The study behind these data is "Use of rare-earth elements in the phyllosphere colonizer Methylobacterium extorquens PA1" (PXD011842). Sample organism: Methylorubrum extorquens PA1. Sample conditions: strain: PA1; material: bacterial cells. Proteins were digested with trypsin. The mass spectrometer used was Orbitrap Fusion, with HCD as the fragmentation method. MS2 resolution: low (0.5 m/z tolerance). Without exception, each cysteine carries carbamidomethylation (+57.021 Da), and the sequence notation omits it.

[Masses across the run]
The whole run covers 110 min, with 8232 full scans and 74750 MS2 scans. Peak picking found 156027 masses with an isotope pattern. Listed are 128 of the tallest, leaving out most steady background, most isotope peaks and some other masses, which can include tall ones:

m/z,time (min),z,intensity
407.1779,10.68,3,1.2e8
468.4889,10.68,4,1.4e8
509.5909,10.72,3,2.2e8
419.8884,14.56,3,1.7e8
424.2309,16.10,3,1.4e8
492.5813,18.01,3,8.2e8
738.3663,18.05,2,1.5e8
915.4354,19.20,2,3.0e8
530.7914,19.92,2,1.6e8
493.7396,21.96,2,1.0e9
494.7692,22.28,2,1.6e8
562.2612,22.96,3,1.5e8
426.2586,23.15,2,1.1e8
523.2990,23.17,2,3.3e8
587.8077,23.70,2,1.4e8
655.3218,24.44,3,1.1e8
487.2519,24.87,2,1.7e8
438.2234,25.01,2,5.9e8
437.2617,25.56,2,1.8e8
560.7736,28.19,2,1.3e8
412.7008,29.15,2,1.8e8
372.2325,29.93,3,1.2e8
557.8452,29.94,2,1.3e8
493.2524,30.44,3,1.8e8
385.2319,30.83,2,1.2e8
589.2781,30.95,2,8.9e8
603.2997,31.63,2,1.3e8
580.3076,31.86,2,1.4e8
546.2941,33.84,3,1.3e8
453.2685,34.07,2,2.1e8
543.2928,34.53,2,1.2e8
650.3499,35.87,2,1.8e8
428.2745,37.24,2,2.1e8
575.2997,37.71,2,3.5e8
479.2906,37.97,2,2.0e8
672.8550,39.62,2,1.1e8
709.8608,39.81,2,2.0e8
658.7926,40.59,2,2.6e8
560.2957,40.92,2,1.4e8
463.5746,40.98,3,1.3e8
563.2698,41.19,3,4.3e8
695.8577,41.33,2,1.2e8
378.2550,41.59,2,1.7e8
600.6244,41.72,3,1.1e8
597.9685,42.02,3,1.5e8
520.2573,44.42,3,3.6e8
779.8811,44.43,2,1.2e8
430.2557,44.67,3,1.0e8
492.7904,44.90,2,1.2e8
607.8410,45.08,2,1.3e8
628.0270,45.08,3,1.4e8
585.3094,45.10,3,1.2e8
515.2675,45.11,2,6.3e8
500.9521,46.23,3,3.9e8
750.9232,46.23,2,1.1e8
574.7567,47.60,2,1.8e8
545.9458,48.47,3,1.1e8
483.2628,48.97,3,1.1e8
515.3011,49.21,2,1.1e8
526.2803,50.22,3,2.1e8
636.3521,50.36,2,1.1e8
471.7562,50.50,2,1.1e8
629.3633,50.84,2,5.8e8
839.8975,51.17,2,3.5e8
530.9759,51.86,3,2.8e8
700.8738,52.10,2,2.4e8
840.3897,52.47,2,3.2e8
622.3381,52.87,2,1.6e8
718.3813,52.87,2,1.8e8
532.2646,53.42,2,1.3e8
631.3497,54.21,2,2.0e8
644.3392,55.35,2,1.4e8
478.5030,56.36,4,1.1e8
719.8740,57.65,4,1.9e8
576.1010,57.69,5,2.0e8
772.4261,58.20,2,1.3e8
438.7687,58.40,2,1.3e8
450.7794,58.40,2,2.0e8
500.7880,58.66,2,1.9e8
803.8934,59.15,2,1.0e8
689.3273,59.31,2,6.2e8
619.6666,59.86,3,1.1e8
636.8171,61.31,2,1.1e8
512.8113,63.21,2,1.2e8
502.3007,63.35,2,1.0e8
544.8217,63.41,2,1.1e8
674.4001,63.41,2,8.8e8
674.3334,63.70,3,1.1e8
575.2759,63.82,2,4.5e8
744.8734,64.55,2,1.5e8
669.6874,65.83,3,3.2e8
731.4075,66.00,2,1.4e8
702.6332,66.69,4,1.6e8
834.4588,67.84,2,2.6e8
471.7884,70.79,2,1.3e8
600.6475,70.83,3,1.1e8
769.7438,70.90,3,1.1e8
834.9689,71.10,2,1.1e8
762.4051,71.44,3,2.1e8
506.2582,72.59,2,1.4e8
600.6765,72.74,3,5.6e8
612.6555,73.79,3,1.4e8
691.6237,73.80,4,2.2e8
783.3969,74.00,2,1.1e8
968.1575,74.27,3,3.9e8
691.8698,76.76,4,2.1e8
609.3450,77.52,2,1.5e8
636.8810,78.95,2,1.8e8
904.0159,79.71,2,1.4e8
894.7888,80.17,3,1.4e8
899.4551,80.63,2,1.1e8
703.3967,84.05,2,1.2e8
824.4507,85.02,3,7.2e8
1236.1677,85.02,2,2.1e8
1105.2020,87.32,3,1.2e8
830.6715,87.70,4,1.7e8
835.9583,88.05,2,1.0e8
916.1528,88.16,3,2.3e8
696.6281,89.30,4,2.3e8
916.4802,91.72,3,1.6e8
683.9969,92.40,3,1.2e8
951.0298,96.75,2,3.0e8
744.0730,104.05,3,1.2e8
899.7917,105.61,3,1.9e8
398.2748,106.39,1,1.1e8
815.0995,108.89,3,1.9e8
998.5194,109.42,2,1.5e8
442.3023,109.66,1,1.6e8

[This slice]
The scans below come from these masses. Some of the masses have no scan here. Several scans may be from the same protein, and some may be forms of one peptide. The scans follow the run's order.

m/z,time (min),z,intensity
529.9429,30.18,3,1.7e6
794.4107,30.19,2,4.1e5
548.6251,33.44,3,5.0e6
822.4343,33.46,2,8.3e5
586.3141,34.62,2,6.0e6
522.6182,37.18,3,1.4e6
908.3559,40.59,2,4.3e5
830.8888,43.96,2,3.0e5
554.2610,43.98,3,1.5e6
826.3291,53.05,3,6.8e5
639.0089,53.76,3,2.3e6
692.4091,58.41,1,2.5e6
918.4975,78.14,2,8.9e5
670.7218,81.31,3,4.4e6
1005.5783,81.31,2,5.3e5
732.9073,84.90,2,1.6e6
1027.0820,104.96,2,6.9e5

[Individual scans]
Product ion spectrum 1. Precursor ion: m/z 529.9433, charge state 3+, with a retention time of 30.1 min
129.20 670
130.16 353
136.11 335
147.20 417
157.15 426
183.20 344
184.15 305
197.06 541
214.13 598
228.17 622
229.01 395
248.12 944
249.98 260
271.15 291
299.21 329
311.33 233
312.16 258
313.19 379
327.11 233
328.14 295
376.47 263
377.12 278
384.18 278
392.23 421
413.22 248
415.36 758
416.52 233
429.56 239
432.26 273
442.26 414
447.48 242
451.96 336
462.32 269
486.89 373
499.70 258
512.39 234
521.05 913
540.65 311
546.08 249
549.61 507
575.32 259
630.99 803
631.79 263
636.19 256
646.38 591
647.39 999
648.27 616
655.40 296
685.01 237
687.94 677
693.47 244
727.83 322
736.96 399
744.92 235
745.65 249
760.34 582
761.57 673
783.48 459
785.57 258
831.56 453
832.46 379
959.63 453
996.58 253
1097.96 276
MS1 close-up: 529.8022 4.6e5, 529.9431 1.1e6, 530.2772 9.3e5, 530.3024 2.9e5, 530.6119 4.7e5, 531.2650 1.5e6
Peak labels:
mz,ion
147.20,y1 +K
248.12,y2 +T
377.12,y3 +E
575.32,y5 +VV
646.38,y6 +A
783.48,y7 +H
392.23,y7++
996.58,y9 +NV
549.61,y10++ +T
630.99,y11++ +Y
687.94,y12++ +N
744.92,y13++ +N
214.13,b2 +VN
328.14,b3 +N
136.11,imm Y
Peptide candidates:
1) VNNYTNVHAVVETK: very strong
Source protein: Quinoprotein dehydrogenase-associated SoxYZ-like carrier (KEC54_10080, A0AAX3WK80, Methylorubrum extorquens)

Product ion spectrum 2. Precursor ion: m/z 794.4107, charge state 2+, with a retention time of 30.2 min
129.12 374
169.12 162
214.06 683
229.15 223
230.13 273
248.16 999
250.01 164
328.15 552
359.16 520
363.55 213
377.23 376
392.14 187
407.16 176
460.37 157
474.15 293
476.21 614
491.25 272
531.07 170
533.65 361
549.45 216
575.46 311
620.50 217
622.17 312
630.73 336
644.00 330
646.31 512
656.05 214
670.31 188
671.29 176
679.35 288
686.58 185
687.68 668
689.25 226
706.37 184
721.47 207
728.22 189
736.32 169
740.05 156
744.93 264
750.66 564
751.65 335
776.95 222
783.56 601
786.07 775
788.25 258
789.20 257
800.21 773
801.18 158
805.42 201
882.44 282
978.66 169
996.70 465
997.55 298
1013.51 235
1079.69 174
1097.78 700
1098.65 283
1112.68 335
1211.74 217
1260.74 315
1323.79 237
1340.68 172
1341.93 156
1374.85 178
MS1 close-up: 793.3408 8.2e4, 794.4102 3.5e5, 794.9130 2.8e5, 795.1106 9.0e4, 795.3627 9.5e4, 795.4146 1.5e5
Same neutral mass as scan 1, at another charge and at about the same time. The peaks in common include that scan's y3, y5, y6, y7, y9, y10++, y11++ and y13++.
Peak labels:
mz,ion
248.16,y2 +TK
377.23,y3 +E
476.21,y4 +V
575.46,y5 +V
646.31,y6 +A
783.56,y7 +H
882.44,y8 +V
996.70,y9 +N
1097.78,y10 +T
549.45,y10++
1260.74,y11 +Y
630.73,y11++
1374.85,y12 +N
744.93,y13++ +N
214.06,b2 +VN
328.15,b3 +N
491.25,b4 +Y
706.37,b6 +TN
805.42,b7 +V
1013.51,b9 +HA
1112.68,b10 +V
1211.74,b11 +V
1340.68,b12 +E
721.47,b13++ +T
129.12,y1-H2O
230.13,y2-H2O
978.66,y9-H2O
1079.69,y10-H2O
474.15,b4-NH3
689.25,b6-NH3
1323.79,b12-NH3
997.55,y9 13C
1098.65,y10 13C
Peptide candidates:
1) VNNYTNVHAVVETK: very strong
Source protein: Quinoprotein dehydrogenase-associated SoxYZ-like carrier (KEC54_10080, A0AAX3WK80, Methylorubrum extorquens)

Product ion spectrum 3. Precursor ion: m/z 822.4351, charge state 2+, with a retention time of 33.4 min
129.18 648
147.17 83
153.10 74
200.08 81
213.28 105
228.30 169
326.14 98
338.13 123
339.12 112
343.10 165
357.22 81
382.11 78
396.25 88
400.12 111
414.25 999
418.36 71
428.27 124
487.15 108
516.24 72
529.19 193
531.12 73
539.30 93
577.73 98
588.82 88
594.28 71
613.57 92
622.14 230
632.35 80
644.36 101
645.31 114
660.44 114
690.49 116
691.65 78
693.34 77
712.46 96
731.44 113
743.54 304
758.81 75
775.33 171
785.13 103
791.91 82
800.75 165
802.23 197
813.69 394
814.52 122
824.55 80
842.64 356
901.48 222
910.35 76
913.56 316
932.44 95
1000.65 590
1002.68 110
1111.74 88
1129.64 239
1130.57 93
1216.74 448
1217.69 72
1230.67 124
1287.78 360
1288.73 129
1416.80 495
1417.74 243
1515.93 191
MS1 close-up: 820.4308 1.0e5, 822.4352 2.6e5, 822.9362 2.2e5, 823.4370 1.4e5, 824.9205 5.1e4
Peak labels:
mz,ion
343.10,y3 +PAR
414.25,y4 +A
529.19,y5 +D
743.54,y7 +TI
842.64,y8 +V
913.56,y9 +A
1000.65,y10 +S
1129.64,y11 +E
1216.74,y12 +S
1287.78,y13 +A
1416.80,y14 +E
1515.93,y15 +V
758.81,y15++
228.30,b2 +KV
357.22,b3 +E
428.27,b4 +A
644.36,b6 +SE
731.44,b7 +S
802.23,b8 +A
901.48,b9 +V
1002.68,b10 +T
1230.67,b12 +ID
326.14,y3-NH3
396.25,y4-H2O
824.55,y8-H2O
200.08,a2
813.69,precursor-H2O++
1130.57,y11 13C
1217.69,y12 13C
1288.73,y13 13C
1417.74,y14 13C
Peptide candidates:
1) KVEASESAVTIDAPAR: very strong
Source protein: Quinoprotein dehydrogenase-associated SoxYZ-like carrier (KEC54_10080, A0AAX3WK80, Methylorubrum extorquens)

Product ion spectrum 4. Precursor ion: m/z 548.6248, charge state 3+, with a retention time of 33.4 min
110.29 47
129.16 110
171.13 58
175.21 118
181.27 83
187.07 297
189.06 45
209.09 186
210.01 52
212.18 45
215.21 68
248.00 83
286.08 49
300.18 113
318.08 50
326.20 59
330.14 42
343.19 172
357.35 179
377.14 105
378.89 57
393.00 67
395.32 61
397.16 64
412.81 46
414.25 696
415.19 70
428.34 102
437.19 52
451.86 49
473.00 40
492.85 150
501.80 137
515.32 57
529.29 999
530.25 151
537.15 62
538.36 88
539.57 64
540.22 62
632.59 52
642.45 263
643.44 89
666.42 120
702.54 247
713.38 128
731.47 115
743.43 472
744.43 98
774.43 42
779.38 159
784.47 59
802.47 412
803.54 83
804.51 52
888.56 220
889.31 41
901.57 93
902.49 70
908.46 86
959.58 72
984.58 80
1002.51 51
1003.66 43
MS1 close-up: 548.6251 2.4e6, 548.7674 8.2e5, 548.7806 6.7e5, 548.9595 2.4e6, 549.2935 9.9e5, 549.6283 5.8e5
Same neutral mass as scan 3, at another charge and at about the same time. Shared peaks include scan 3's b7, b8, b9, b10, y3, y4, y5 and y7.
Peak labels:
mz,ion
175.21,y1 +R
343.19,y3 +PA
414.25,y4 +A
529.29,y5 +D
642.45,y6 +I
743.43,y7 +T
357.35,b3 +KVE
428.34,b4 +A
515.32,b5 +S
731.47,b7 +ES
802.47,b8 +A
901.57,b9 +V
1002.51,b10 +T
501.80,b10++
412.81,y8-H2O++
713.38,b7-H2O
784.47,b8-H2O
984.58,b10-H2O
415.19,y4 13C
530.25,y5 13C
643.44,y6 13C
744.43,y7 13C
803.54,b8 13C
Peptide candidates:
1) KVEASESAVTIDAPAR: very strong
Source protein: Quinoprotein dehydrogenase-associated SoxYZ-like carrier (KEC54_10080, A0AAX3WK80, Methylorubrum extorquens)

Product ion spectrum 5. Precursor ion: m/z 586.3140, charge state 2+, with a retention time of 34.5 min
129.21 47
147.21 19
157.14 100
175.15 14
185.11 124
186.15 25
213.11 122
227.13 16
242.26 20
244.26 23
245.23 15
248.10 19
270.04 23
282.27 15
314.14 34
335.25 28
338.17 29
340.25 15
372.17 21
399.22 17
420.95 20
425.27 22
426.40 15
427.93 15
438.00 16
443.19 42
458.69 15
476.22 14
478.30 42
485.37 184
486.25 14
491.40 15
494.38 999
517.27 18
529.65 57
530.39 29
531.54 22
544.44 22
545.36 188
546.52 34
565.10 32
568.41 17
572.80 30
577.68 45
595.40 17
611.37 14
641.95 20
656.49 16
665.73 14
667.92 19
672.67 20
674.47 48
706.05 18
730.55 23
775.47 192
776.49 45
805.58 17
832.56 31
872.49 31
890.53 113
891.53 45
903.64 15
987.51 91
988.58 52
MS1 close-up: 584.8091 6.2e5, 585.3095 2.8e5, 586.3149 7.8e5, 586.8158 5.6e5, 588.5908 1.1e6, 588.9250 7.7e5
Peak labels:
mz,ion
335.25,y3 +STK
545.36,y5 +PL
674.47,y6 +E
775.47,y7 +T
890.53,y8 +D
987.51,y9 +P
494.38,y9++
185.11,b2 +IA
129.21,y1-H2O
872.49,y8-H2O
485.37,y9-H2O++
157.14,a2
546.52,y5 13C
776.49,y7 13C
891.53,y8 13C
988.58,y9 13C
Peptide candidates:
1) IAPDTEPLSTK: very strong
Source protein: DUF192 domain-containing protein (TK0001_2753, A0A2N9APS6, Methylorubrum extorquens)

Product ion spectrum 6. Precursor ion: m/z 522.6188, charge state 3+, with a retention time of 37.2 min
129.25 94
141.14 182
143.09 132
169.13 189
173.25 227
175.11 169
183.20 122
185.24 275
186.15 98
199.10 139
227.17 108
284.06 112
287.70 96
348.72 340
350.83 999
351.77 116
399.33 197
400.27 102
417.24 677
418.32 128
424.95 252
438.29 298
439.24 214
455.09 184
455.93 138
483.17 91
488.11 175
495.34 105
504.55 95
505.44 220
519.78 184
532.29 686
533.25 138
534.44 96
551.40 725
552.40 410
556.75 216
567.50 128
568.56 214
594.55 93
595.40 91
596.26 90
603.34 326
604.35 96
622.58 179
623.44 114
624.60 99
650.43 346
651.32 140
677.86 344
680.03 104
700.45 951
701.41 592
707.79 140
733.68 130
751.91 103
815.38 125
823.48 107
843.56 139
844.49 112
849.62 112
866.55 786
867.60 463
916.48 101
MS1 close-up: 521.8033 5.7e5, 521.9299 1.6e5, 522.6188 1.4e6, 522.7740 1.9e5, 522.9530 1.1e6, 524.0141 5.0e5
Peak labels:
mz,ion
175.11,y1 +R
417.24,y4 +GGQ
532.29,y5 +D
603.34,y6 +A
700.45,y7 +P
350.83,y7++
815.38,y8 +D
916.48,y9 +T
438.29,b4
551.40,b5 +I
650.43,b6 +V
866.55,b8 +TD
424.95,b8-H2O++
399.33,y8-H2O++ or y4-H2O
418.32,y4 13C
533.25,y5 13C
604.35,y6 13C
651.32,b6 13C
867.60,b8 13C
Peptide candidates:
1) RPALIVTDPADGGQR: very strong
Source protein: XdhC family protein (KEC54_06035, A0AAX3WID5, Methylorubrum extorquens)

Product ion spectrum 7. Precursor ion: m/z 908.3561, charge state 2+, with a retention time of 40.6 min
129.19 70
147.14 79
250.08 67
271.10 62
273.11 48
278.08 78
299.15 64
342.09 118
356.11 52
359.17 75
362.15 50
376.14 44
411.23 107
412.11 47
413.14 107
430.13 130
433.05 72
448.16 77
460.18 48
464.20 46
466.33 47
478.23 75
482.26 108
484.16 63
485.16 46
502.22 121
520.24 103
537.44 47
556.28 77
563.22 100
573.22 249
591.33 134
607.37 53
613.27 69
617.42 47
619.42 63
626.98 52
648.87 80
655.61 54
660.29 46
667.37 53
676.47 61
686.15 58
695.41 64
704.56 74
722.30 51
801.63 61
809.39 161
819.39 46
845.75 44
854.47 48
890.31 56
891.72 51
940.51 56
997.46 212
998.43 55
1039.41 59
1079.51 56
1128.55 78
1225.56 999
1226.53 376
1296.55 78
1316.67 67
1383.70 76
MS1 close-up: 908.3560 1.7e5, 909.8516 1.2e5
Peak labels:
mz,ion
147.14,y1 +K
278.08,y2 +M
478.23,y4 +EA
607.37,y5 +E
722.30,y6 +D
809.39,y7 +S
940.51,y8 +M
997.46,y9 +G
1128.55,y10 +M
1225.56,y11 +P
613.27,y11++
1296.55,y12 +A
648.87,y12++
1383.70,y13 +S
273.11,b4
520.24,b6 +CS
591.33,b7 +A
819.39,b9 +PM
129.19,y1-H2O
460.18,y4-H2O
502.22,b6-H2O
573.22,b7-H2O
563.22,a7
660.29,a8
998.43,y9 13C
1226.53,y11 13C
Peptide candidates:
1) ASGGCSAPMGMSDEEAMK: very strong
Source protein: Quinoprotein dehydrogenase-associated SoxYZ-like carrier (KEC54_10080, A0AAX3WK80, Methylorubrum extorquens)

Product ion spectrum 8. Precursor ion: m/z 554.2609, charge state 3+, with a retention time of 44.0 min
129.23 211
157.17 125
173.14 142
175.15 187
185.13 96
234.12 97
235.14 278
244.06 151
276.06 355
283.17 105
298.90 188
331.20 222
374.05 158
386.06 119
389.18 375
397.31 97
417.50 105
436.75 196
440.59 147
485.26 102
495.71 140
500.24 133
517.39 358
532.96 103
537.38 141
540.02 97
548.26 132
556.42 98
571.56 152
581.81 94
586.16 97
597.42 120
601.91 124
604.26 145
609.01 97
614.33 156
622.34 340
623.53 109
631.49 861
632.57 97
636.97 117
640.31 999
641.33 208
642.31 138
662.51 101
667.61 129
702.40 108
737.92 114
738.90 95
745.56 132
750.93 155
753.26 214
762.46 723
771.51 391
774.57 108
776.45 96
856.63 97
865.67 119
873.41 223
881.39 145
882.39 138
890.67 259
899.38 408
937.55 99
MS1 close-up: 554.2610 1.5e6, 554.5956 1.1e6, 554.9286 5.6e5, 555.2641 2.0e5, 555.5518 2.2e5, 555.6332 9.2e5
Peak labels:
mz,ion
175.15,y1 +R
276.06,y2 +T
389.18,y3 +L
517.39,y4 +Q
631.49,y5 +N
762.46,y6 +M
890.67,y7 +Q
540.02,y9++ +GM
235.14,b2 +HP
640.31,b6
771.51,b7 +M
899.38,b8 +Q
636.97,b11++ +MNQ
157.17,y1-H2O
614.33,y5-NH3
331.20,b3-H2O
622.34,b6-H2O
623.53,b6-H2O 13C
632.57,y5 13C
641.33,b6 13C
Peptide candidates:
1) HPNFSGMQMNQLTR: very strong
Source protein: Quinoprotein dehydrogenase-associated SoxYZ-like carrier (KEC54_10080, A0AAX3WK80, Methylorubrum extorquens)

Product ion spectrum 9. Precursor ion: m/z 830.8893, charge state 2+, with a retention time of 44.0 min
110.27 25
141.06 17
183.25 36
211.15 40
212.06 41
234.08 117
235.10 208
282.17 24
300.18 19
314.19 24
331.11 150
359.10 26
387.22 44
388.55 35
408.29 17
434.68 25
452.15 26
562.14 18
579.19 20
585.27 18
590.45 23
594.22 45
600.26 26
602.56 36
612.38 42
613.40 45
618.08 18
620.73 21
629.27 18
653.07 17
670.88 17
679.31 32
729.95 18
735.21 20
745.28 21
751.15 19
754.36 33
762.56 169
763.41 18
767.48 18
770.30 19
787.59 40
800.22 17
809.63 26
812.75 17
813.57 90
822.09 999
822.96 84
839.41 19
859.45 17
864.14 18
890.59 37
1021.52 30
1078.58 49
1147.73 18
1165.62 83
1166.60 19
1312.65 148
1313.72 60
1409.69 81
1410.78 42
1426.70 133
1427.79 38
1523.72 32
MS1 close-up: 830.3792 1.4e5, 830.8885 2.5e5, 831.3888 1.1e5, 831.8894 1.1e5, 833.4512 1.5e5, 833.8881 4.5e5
Peak labels:
mz,ion
890.59,y7
1021.52,y8 +M
1078.58,y9 +G
1165.62,y10 +S
1312.65,y11 +F
1426.70,y12 +N
1523.72,y13 +P
235.10,b2 +HP
613.40,y5-H2O
1409.69,y12-NH3
331.11,b3-H2O
754.36,b7-NH3
612.38,a6
762.56,y6 or y13++
822.09,precursor-H2O++
1166.60,y10 13C
1313.72,y11 13C
1410.78,y12-NH3 13C
1427.79,y12 13C
Peptide candidates:
1) HPNFSGMQMNQLTR: very strong
Source protein: Quinoprotein dehydrogenase-associated SoxYZ-like carrier (KEC54_10080, A0AAX3WK80, Methylorubrum extorquens)

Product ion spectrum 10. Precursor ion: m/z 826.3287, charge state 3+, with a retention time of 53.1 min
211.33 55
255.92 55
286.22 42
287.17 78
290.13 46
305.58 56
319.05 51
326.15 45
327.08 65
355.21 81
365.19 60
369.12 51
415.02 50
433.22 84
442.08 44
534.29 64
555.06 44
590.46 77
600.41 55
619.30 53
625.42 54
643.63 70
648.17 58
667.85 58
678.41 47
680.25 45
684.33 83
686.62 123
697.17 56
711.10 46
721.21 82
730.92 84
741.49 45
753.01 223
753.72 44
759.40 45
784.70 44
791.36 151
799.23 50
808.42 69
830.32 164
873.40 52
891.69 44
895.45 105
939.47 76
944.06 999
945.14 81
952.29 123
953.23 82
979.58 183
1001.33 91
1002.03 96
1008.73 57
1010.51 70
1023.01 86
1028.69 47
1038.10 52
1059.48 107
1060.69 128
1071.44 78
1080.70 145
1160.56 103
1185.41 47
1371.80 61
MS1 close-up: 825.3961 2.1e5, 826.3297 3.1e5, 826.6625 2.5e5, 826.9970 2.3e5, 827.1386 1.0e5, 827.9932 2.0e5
Relative to scan 7, the neutral mass is about 661.27 Da heavier. Shifted by that mass, divided by the ion's charge: scan 7's y1 to 808.42 (y7 here), y2 to 939.47 (y8 here), y11++ to 944.06 (y17++ here), y12++ to 979.58 (y18++ here).
Peak labels:
mz,ion
680.25,y6
808.42,y7 +K
939.47,y8 +M
1010.51,y9 +A
830.32,y15++
895.45,y16++ +M
944.06,y17++ +P
979.58,y18++ +A
1023.01,y19++ +S
433.22,b5
791.36,y7-NH3 or a9
Peptide candidates:
1) ASGGCSAPMGMSDEEAMKGMGEMR: strong
Source protein: Quinoprotein dehydrogenase-associated SoxYZ-like carrier (KEC54_10080, A0AAX3WK80, Methylorubrum extorquens)

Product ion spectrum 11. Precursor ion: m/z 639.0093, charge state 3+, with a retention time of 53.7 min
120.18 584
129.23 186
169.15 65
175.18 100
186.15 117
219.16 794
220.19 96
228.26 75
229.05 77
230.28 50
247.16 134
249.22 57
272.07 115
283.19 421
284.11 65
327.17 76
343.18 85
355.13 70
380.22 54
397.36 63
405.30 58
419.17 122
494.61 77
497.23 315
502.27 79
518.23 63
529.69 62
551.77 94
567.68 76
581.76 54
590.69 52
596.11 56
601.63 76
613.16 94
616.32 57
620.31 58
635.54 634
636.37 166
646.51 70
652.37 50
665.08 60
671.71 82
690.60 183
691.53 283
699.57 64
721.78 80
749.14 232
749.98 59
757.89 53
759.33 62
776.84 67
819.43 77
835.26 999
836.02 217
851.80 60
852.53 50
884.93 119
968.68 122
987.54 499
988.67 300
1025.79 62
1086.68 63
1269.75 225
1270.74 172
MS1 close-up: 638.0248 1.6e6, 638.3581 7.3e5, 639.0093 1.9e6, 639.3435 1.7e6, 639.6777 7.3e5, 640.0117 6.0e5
Peak labels:
mz,ion
175.18,y1 +R
405.30,y3 +MV
819.43,y7
987.54,y9 +PA
1269.75,y12 +PGK
635.54,y12++
749.14,y14++ +VQ
835.26,y16++ +GD
884.93,y17++ +V
247.16,b2 +FV
419.17,b4 +GD
613.16,b12++
219.16,a2
120.18,imm F
988.67,y9 13C
1270.74,y12 13C
Peptide candidates:
1) FVGDVQPGKPAEATLMVR: very strong
Source protein: Quinoprotein dehydrogenase-associated SoxYZ-like carrier (KEC54_10080, A0AAX3WK80, Methylorubrum extorquens)

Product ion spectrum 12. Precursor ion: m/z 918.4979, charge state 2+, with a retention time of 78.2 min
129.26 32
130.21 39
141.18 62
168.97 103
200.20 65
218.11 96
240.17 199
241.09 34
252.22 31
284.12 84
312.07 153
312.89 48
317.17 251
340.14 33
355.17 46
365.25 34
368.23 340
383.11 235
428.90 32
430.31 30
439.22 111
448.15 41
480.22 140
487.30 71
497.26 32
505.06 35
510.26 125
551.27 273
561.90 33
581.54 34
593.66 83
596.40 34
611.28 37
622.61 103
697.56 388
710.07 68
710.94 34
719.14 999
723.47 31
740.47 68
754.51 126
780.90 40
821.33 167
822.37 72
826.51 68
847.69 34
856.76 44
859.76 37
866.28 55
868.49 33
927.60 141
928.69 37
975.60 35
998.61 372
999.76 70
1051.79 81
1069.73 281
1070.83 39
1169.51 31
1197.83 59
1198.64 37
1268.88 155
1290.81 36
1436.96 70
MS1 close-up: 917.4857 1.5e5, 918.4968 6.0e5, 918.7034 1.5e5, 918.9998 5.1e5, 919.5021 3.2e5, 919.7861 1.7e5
Peak labels:
mz,ion
218.11,y2 +AK
317.17,y3 +V
430.31,y4 +I
487.30,y5 +G
697.56,y7 +PL
826.51,y8 +E
927.60,y9 +T
998.61,y10 +A
1069.73,y11 +A
1197.83,y12 +Q
1268.88,y13 +A
1436.96,y15 +PA
719.14,y15++
754.51,y16++ +A
497.26,b5
129.26,y1-H2O
130.21,y1-NH3
200.20,y2-H2O
1051.79,y11-H2O
240.17,b2-H2O
312.07,b3-NH3
383.11,b4-NH3
480.22,b5-NH3
551.27,b6-NH3
821.33,b9-NH3
611.28,a7
822.37,b9-NH3 13C
928.69,y9 13C
999.76,y10 13C
1070.83,y11 13C
1198.64,y12 13C
Peptide candidates:
1) QEAAPAAQAATEPLGIVAK: very strong
Source protein: DUF192 domain-containing protein (TK0001_2753, A0A2N9APS6, Methylorubrum extorquens)

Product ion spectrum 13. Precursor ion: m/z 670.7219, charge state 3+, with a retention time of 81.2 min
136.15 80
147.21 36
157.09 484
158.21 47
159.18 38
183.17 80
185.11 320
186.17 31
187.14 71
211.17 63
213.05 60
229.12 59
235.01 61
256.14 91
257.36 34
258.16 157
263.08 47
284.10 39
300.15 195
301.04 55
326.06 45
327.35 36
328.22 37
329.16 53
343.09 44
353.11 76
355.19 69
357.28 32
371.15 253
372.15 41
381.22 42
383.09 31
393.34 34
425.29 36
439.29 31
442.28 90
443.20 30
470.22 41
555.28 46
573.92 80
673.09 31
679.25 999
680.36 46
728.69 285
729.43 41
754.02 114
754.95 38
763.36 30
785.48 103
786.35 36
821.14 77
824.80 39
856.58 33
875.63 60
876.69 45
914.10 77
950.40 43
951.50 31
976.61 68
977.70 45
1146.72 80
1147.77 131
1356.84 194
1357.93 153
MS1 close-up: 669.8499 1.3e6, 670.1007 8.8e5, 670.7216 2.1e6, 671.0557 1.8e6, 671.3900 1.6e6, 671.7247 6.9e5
Peak labels:
mz,ion
147.21,y1 +K
875.63,y8
976.61,y9 +T
1146.72,y11 +GL
573.92,y11++
1356.84,y13 +PI
679.25,y13++
728.69,y14++ +V
185.11,b2 +AL
300.15,b3 +D
371.15,b4 +A
442.28,b5 +A
555.28,b6 +L
157.09,a2
372.15,b4 13C
443.20,b5 13C
977.70,y9 13C
1357.93,y13 13C
Peptide candidates:
1) ALDAALVPIGLTLADKDSVK: very strong
Source protein: Quinoprotein dehydrogenase-associated SoxYZ-like carrier (KEC54_10080, A0AAX3WK80, Methylorubrum extorquens)

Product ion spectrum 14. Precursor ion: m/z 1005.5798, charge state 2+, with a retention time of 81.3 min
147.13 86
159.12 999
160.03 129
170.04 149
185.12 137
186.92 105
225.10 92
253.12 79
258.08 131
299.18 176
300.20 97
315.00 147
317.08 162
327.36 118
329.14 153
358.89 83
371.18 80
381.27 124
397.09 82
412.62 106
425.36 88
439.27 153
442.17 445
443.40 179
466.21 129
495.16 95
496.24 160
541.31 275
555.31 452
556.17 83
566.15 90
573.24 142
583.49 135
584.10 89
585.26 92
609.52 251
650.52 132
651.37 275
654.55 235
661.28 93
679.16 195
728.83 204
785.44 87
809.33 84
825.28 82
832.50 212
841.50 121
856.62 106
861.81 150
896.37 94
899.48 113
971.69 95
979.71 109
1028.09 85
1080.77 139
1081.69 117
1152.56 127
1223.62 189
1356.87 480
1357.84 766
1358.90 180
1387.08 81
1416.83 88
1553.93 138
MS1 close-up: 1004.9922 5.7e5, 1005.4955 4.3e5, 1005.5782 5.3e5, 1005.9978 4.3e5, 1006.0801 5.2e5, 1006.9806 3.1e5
The same neutral mass as scan 13, at another charge and at about the same time. Shared peaks include scan 13's b2, b4, b5, b6, y1, y13 and y13++.
Peak labels:
mz,ion
147.13,y1 +K
1356.87,y13
679.16,y13++
185.12,b2 +AL
371.18,b4 +DA
442.17,b5 +A
555.31,b6 +L
654.55,b7 +V
1416.83,b15-H2O
556.17,b6 13C
Peptide candidates:
1) ALDAALVPIGLTLADKDSVK: strong
Source protein: Quinoprotein dehydrogenase-associated SoxYZ-like carrier (KEC54_10080, A0AAX3WK80, Methylorubrum extorquens)

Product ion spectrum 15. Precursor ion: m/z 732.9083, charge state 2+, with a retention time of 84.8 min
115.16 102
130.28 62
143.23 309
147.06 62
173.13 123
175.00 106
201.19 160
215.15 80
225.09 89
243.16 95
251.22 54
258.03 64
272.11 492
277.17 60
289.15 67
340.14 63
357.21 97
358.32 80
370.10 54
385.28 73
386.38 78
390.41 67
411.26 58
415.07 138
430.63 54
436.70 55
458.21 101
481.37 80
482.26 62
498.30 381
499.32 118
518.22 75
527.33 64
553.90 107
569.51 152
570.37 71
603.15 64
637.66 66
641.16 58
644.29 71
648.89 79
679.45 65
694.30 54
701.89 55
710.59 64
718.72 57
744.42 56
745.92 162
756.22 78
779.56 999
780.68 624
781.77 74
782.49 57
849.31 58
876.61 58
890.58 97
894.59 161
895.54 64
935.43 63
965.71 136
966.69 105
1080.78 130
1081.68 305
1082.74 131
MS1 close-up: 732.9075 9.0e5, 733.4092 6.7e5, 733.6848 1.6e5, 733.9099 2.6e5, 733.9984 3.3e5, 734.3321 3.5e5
Peak labels:
mz,ion
175.00,y1 +R
498.30,y4 +PLL
569.51,y5 +A
779.56,y7 +PL
390.41,y7++
894.59,y8 +D
965.71,y9 +A
1080.78,y10 +D
143.23,b2 +AA
272.11,b3 +E
385.28,b4 +I
481.37,y4-NH3
876.61,y8-H2O
115.16,a2
357.21,a4
499.32,y4 13C
570.37,y5 13C
780.68,y7 13C
895.54,y8 13C
966.69,y9 13C
Peptide candidates:
1) AAEIDADPLAPLLR: very strong
Source protein: XdhC family protein (KEC54_06035, A0AAX3WID5, Methylorubrum extorquens)

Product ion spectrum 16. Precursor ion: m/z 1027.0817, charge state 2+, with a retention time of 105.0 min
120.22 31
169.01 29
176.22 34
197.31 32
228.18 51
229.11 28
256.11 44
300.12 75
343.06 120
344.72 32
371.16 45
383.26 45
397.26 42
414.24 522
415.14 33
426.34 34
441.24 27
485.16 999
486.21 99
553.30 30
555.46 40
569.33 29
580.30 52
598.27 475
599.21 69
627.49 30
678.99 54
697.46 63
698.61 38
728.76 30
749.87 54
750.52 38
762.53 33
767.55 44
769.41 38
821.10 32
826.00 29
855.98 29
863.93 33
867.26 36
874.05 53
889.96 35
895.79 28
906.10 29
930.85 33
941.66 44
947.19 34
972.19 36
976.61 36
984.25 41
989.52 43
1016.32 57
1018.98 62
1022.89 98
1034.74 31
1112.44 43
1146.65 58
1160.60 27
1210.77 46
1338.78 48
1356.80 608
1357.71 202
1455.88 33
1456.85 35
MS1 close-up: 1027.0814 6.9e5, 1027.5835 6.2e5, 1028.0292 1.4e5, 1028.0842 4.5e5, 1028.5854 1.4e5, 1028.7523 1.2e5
Peak labels:
mz,ion
762.53,y7
976.61,y9 +TL
1146.65,y11 +GL
1356.80,y13 +PI
678.99,y13++
1455.88,y14 +V
855.98,y17++ +AAL
343.06,b3 +(+43.01)-ALD
414.24,b4 +A
485.16,b5 +A
598.27,b6 +L
697.46,b7 +V
1338.78,y13-H2O
580.30,b6-H2O
1160.60,b12-H2O
415.14,b4 13C
486.21,b5 13C
599.21,b6 13C
1357.71,y13 13C
1456.85,y14 13C
Peptide candidates:
1) (+43.01)-ALDAALVPIGLTLADKDSVK: weak
Source protein: Quinoprotein dehydrogenase-associated SoxYZ-like carrier (KEC54_10080, A0AAX3WK80, Methylorubrum extorquens), if the peptide is right

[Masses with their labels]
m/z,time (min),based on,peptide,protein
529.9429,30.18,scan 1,VNNYTNVHAVVETK,Quinoprotein dehydrogenase-associated SoxYZ-like carrier (A0AAX3WK80)
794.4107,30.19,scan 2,VNNYTNVHAVVETK,Quinoprotein dehydrogenase-associated SoxYZ-like carrier (A0AAX3WK80)
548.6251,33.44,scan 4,KVEASESAVTIDAPAR,Quinoprotein dehydrogenase-associated SoxYZ-like carrier (A0AAX3WK80)
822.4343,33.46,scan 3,KVEASESAVTIDAPAR,Quinoprotein dehydrogenase-associated SoxYZ-like carrier (A0AAX3WK80)
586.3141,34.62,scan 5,IAPDTEPLSTK,DUF192 domain-containing protein (A0A2N9APS6)
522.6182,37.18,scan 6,RPALIVTDPADGGQR,XdhC family protein (A0AAX3WID5)
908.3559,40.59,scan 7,ASGGCSAPMGMSDEEAMK,Quinoprotein dehydrogenase-associated SoxYZ-like carrier (A0AAX3WK80)
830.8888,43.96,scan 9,HPNFSGMQMNQLTR,Quinoprotein dehydrogenase-associated SoxYZ-like carrier (A0AAX3WK80)
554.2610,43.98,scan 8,HPNFSGMQMNQLTR,Quinoprotein dehydrogenase-associated SoxYZ-like carrier (A0AAX3WK80)
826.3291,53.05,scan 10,ASGGCSAPMGMSDEEAMKGMGEMR,Quinoprotein dehydrogenase-associated SoxYZ-like carrier (A0AAX3WK80)
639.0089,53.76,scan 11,FVGDVQPGKPAEATLMVR,Quinoprotein dehydrogenase-associated SoxYZ-like carrier (A0AAX3WK80)
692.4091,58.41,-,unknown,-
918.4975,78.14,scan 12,QEAAPAAQAATEPLGIVAK,DUF192 domain-containing protein (A0A2N9APS6)
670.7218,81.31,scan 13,ALDAALVPIGLTLADKDSVK,Quinoprotein dehydrogenase-associated SoxYZ-like carrier (A0AAX3WK80)
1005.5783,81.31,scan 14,ALDAALVPIGLTLADKDSVK,Quinoprotein dehydrogenase-associated SoxYZ-like carrier (A0AAX3WK80)
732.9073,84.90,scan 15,AAEIDADPLAPLLR,XdhC family protein (A0AAX3WID5)
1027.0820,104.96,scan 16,(+43.01)-ALDAALVPIGLTLADKDSVK (only a guess),"Quinoprotein dehydrogenase-associated SoxYZ-like carrier (A0AAX3WK80), if the peptide is right"

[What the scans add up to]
- Scans 1, 2, 3, 4, 7, 8, 9, 10, 11, 13 and 14: 7 peptides of Quinoprotein dehydrogenase-associated SoxYZ-like carrier (KEC54_10080, A0AAX3WK80, Methylorubrum extorquens). These scans cover residues 49-84, 118-131, 144-167 and 170-201 of its 271 residues. Scan 16 may belong here too.
- Scans 5 and 12: 2 peptides of DUF192 domain-containing protein (TK0001_2753, A0A2N9APS6, Methylorubrum extorquens). These scans cover residues 43-61 and 129-139 of its 176 residues.
- Scans 6 and 15: 2 peptides of XdhC family protein (KEC54_06035, A0AAX3WID5, Methylorubrum extorquens). These scans cover residues 17-31 and 35-48 of its 242 residues.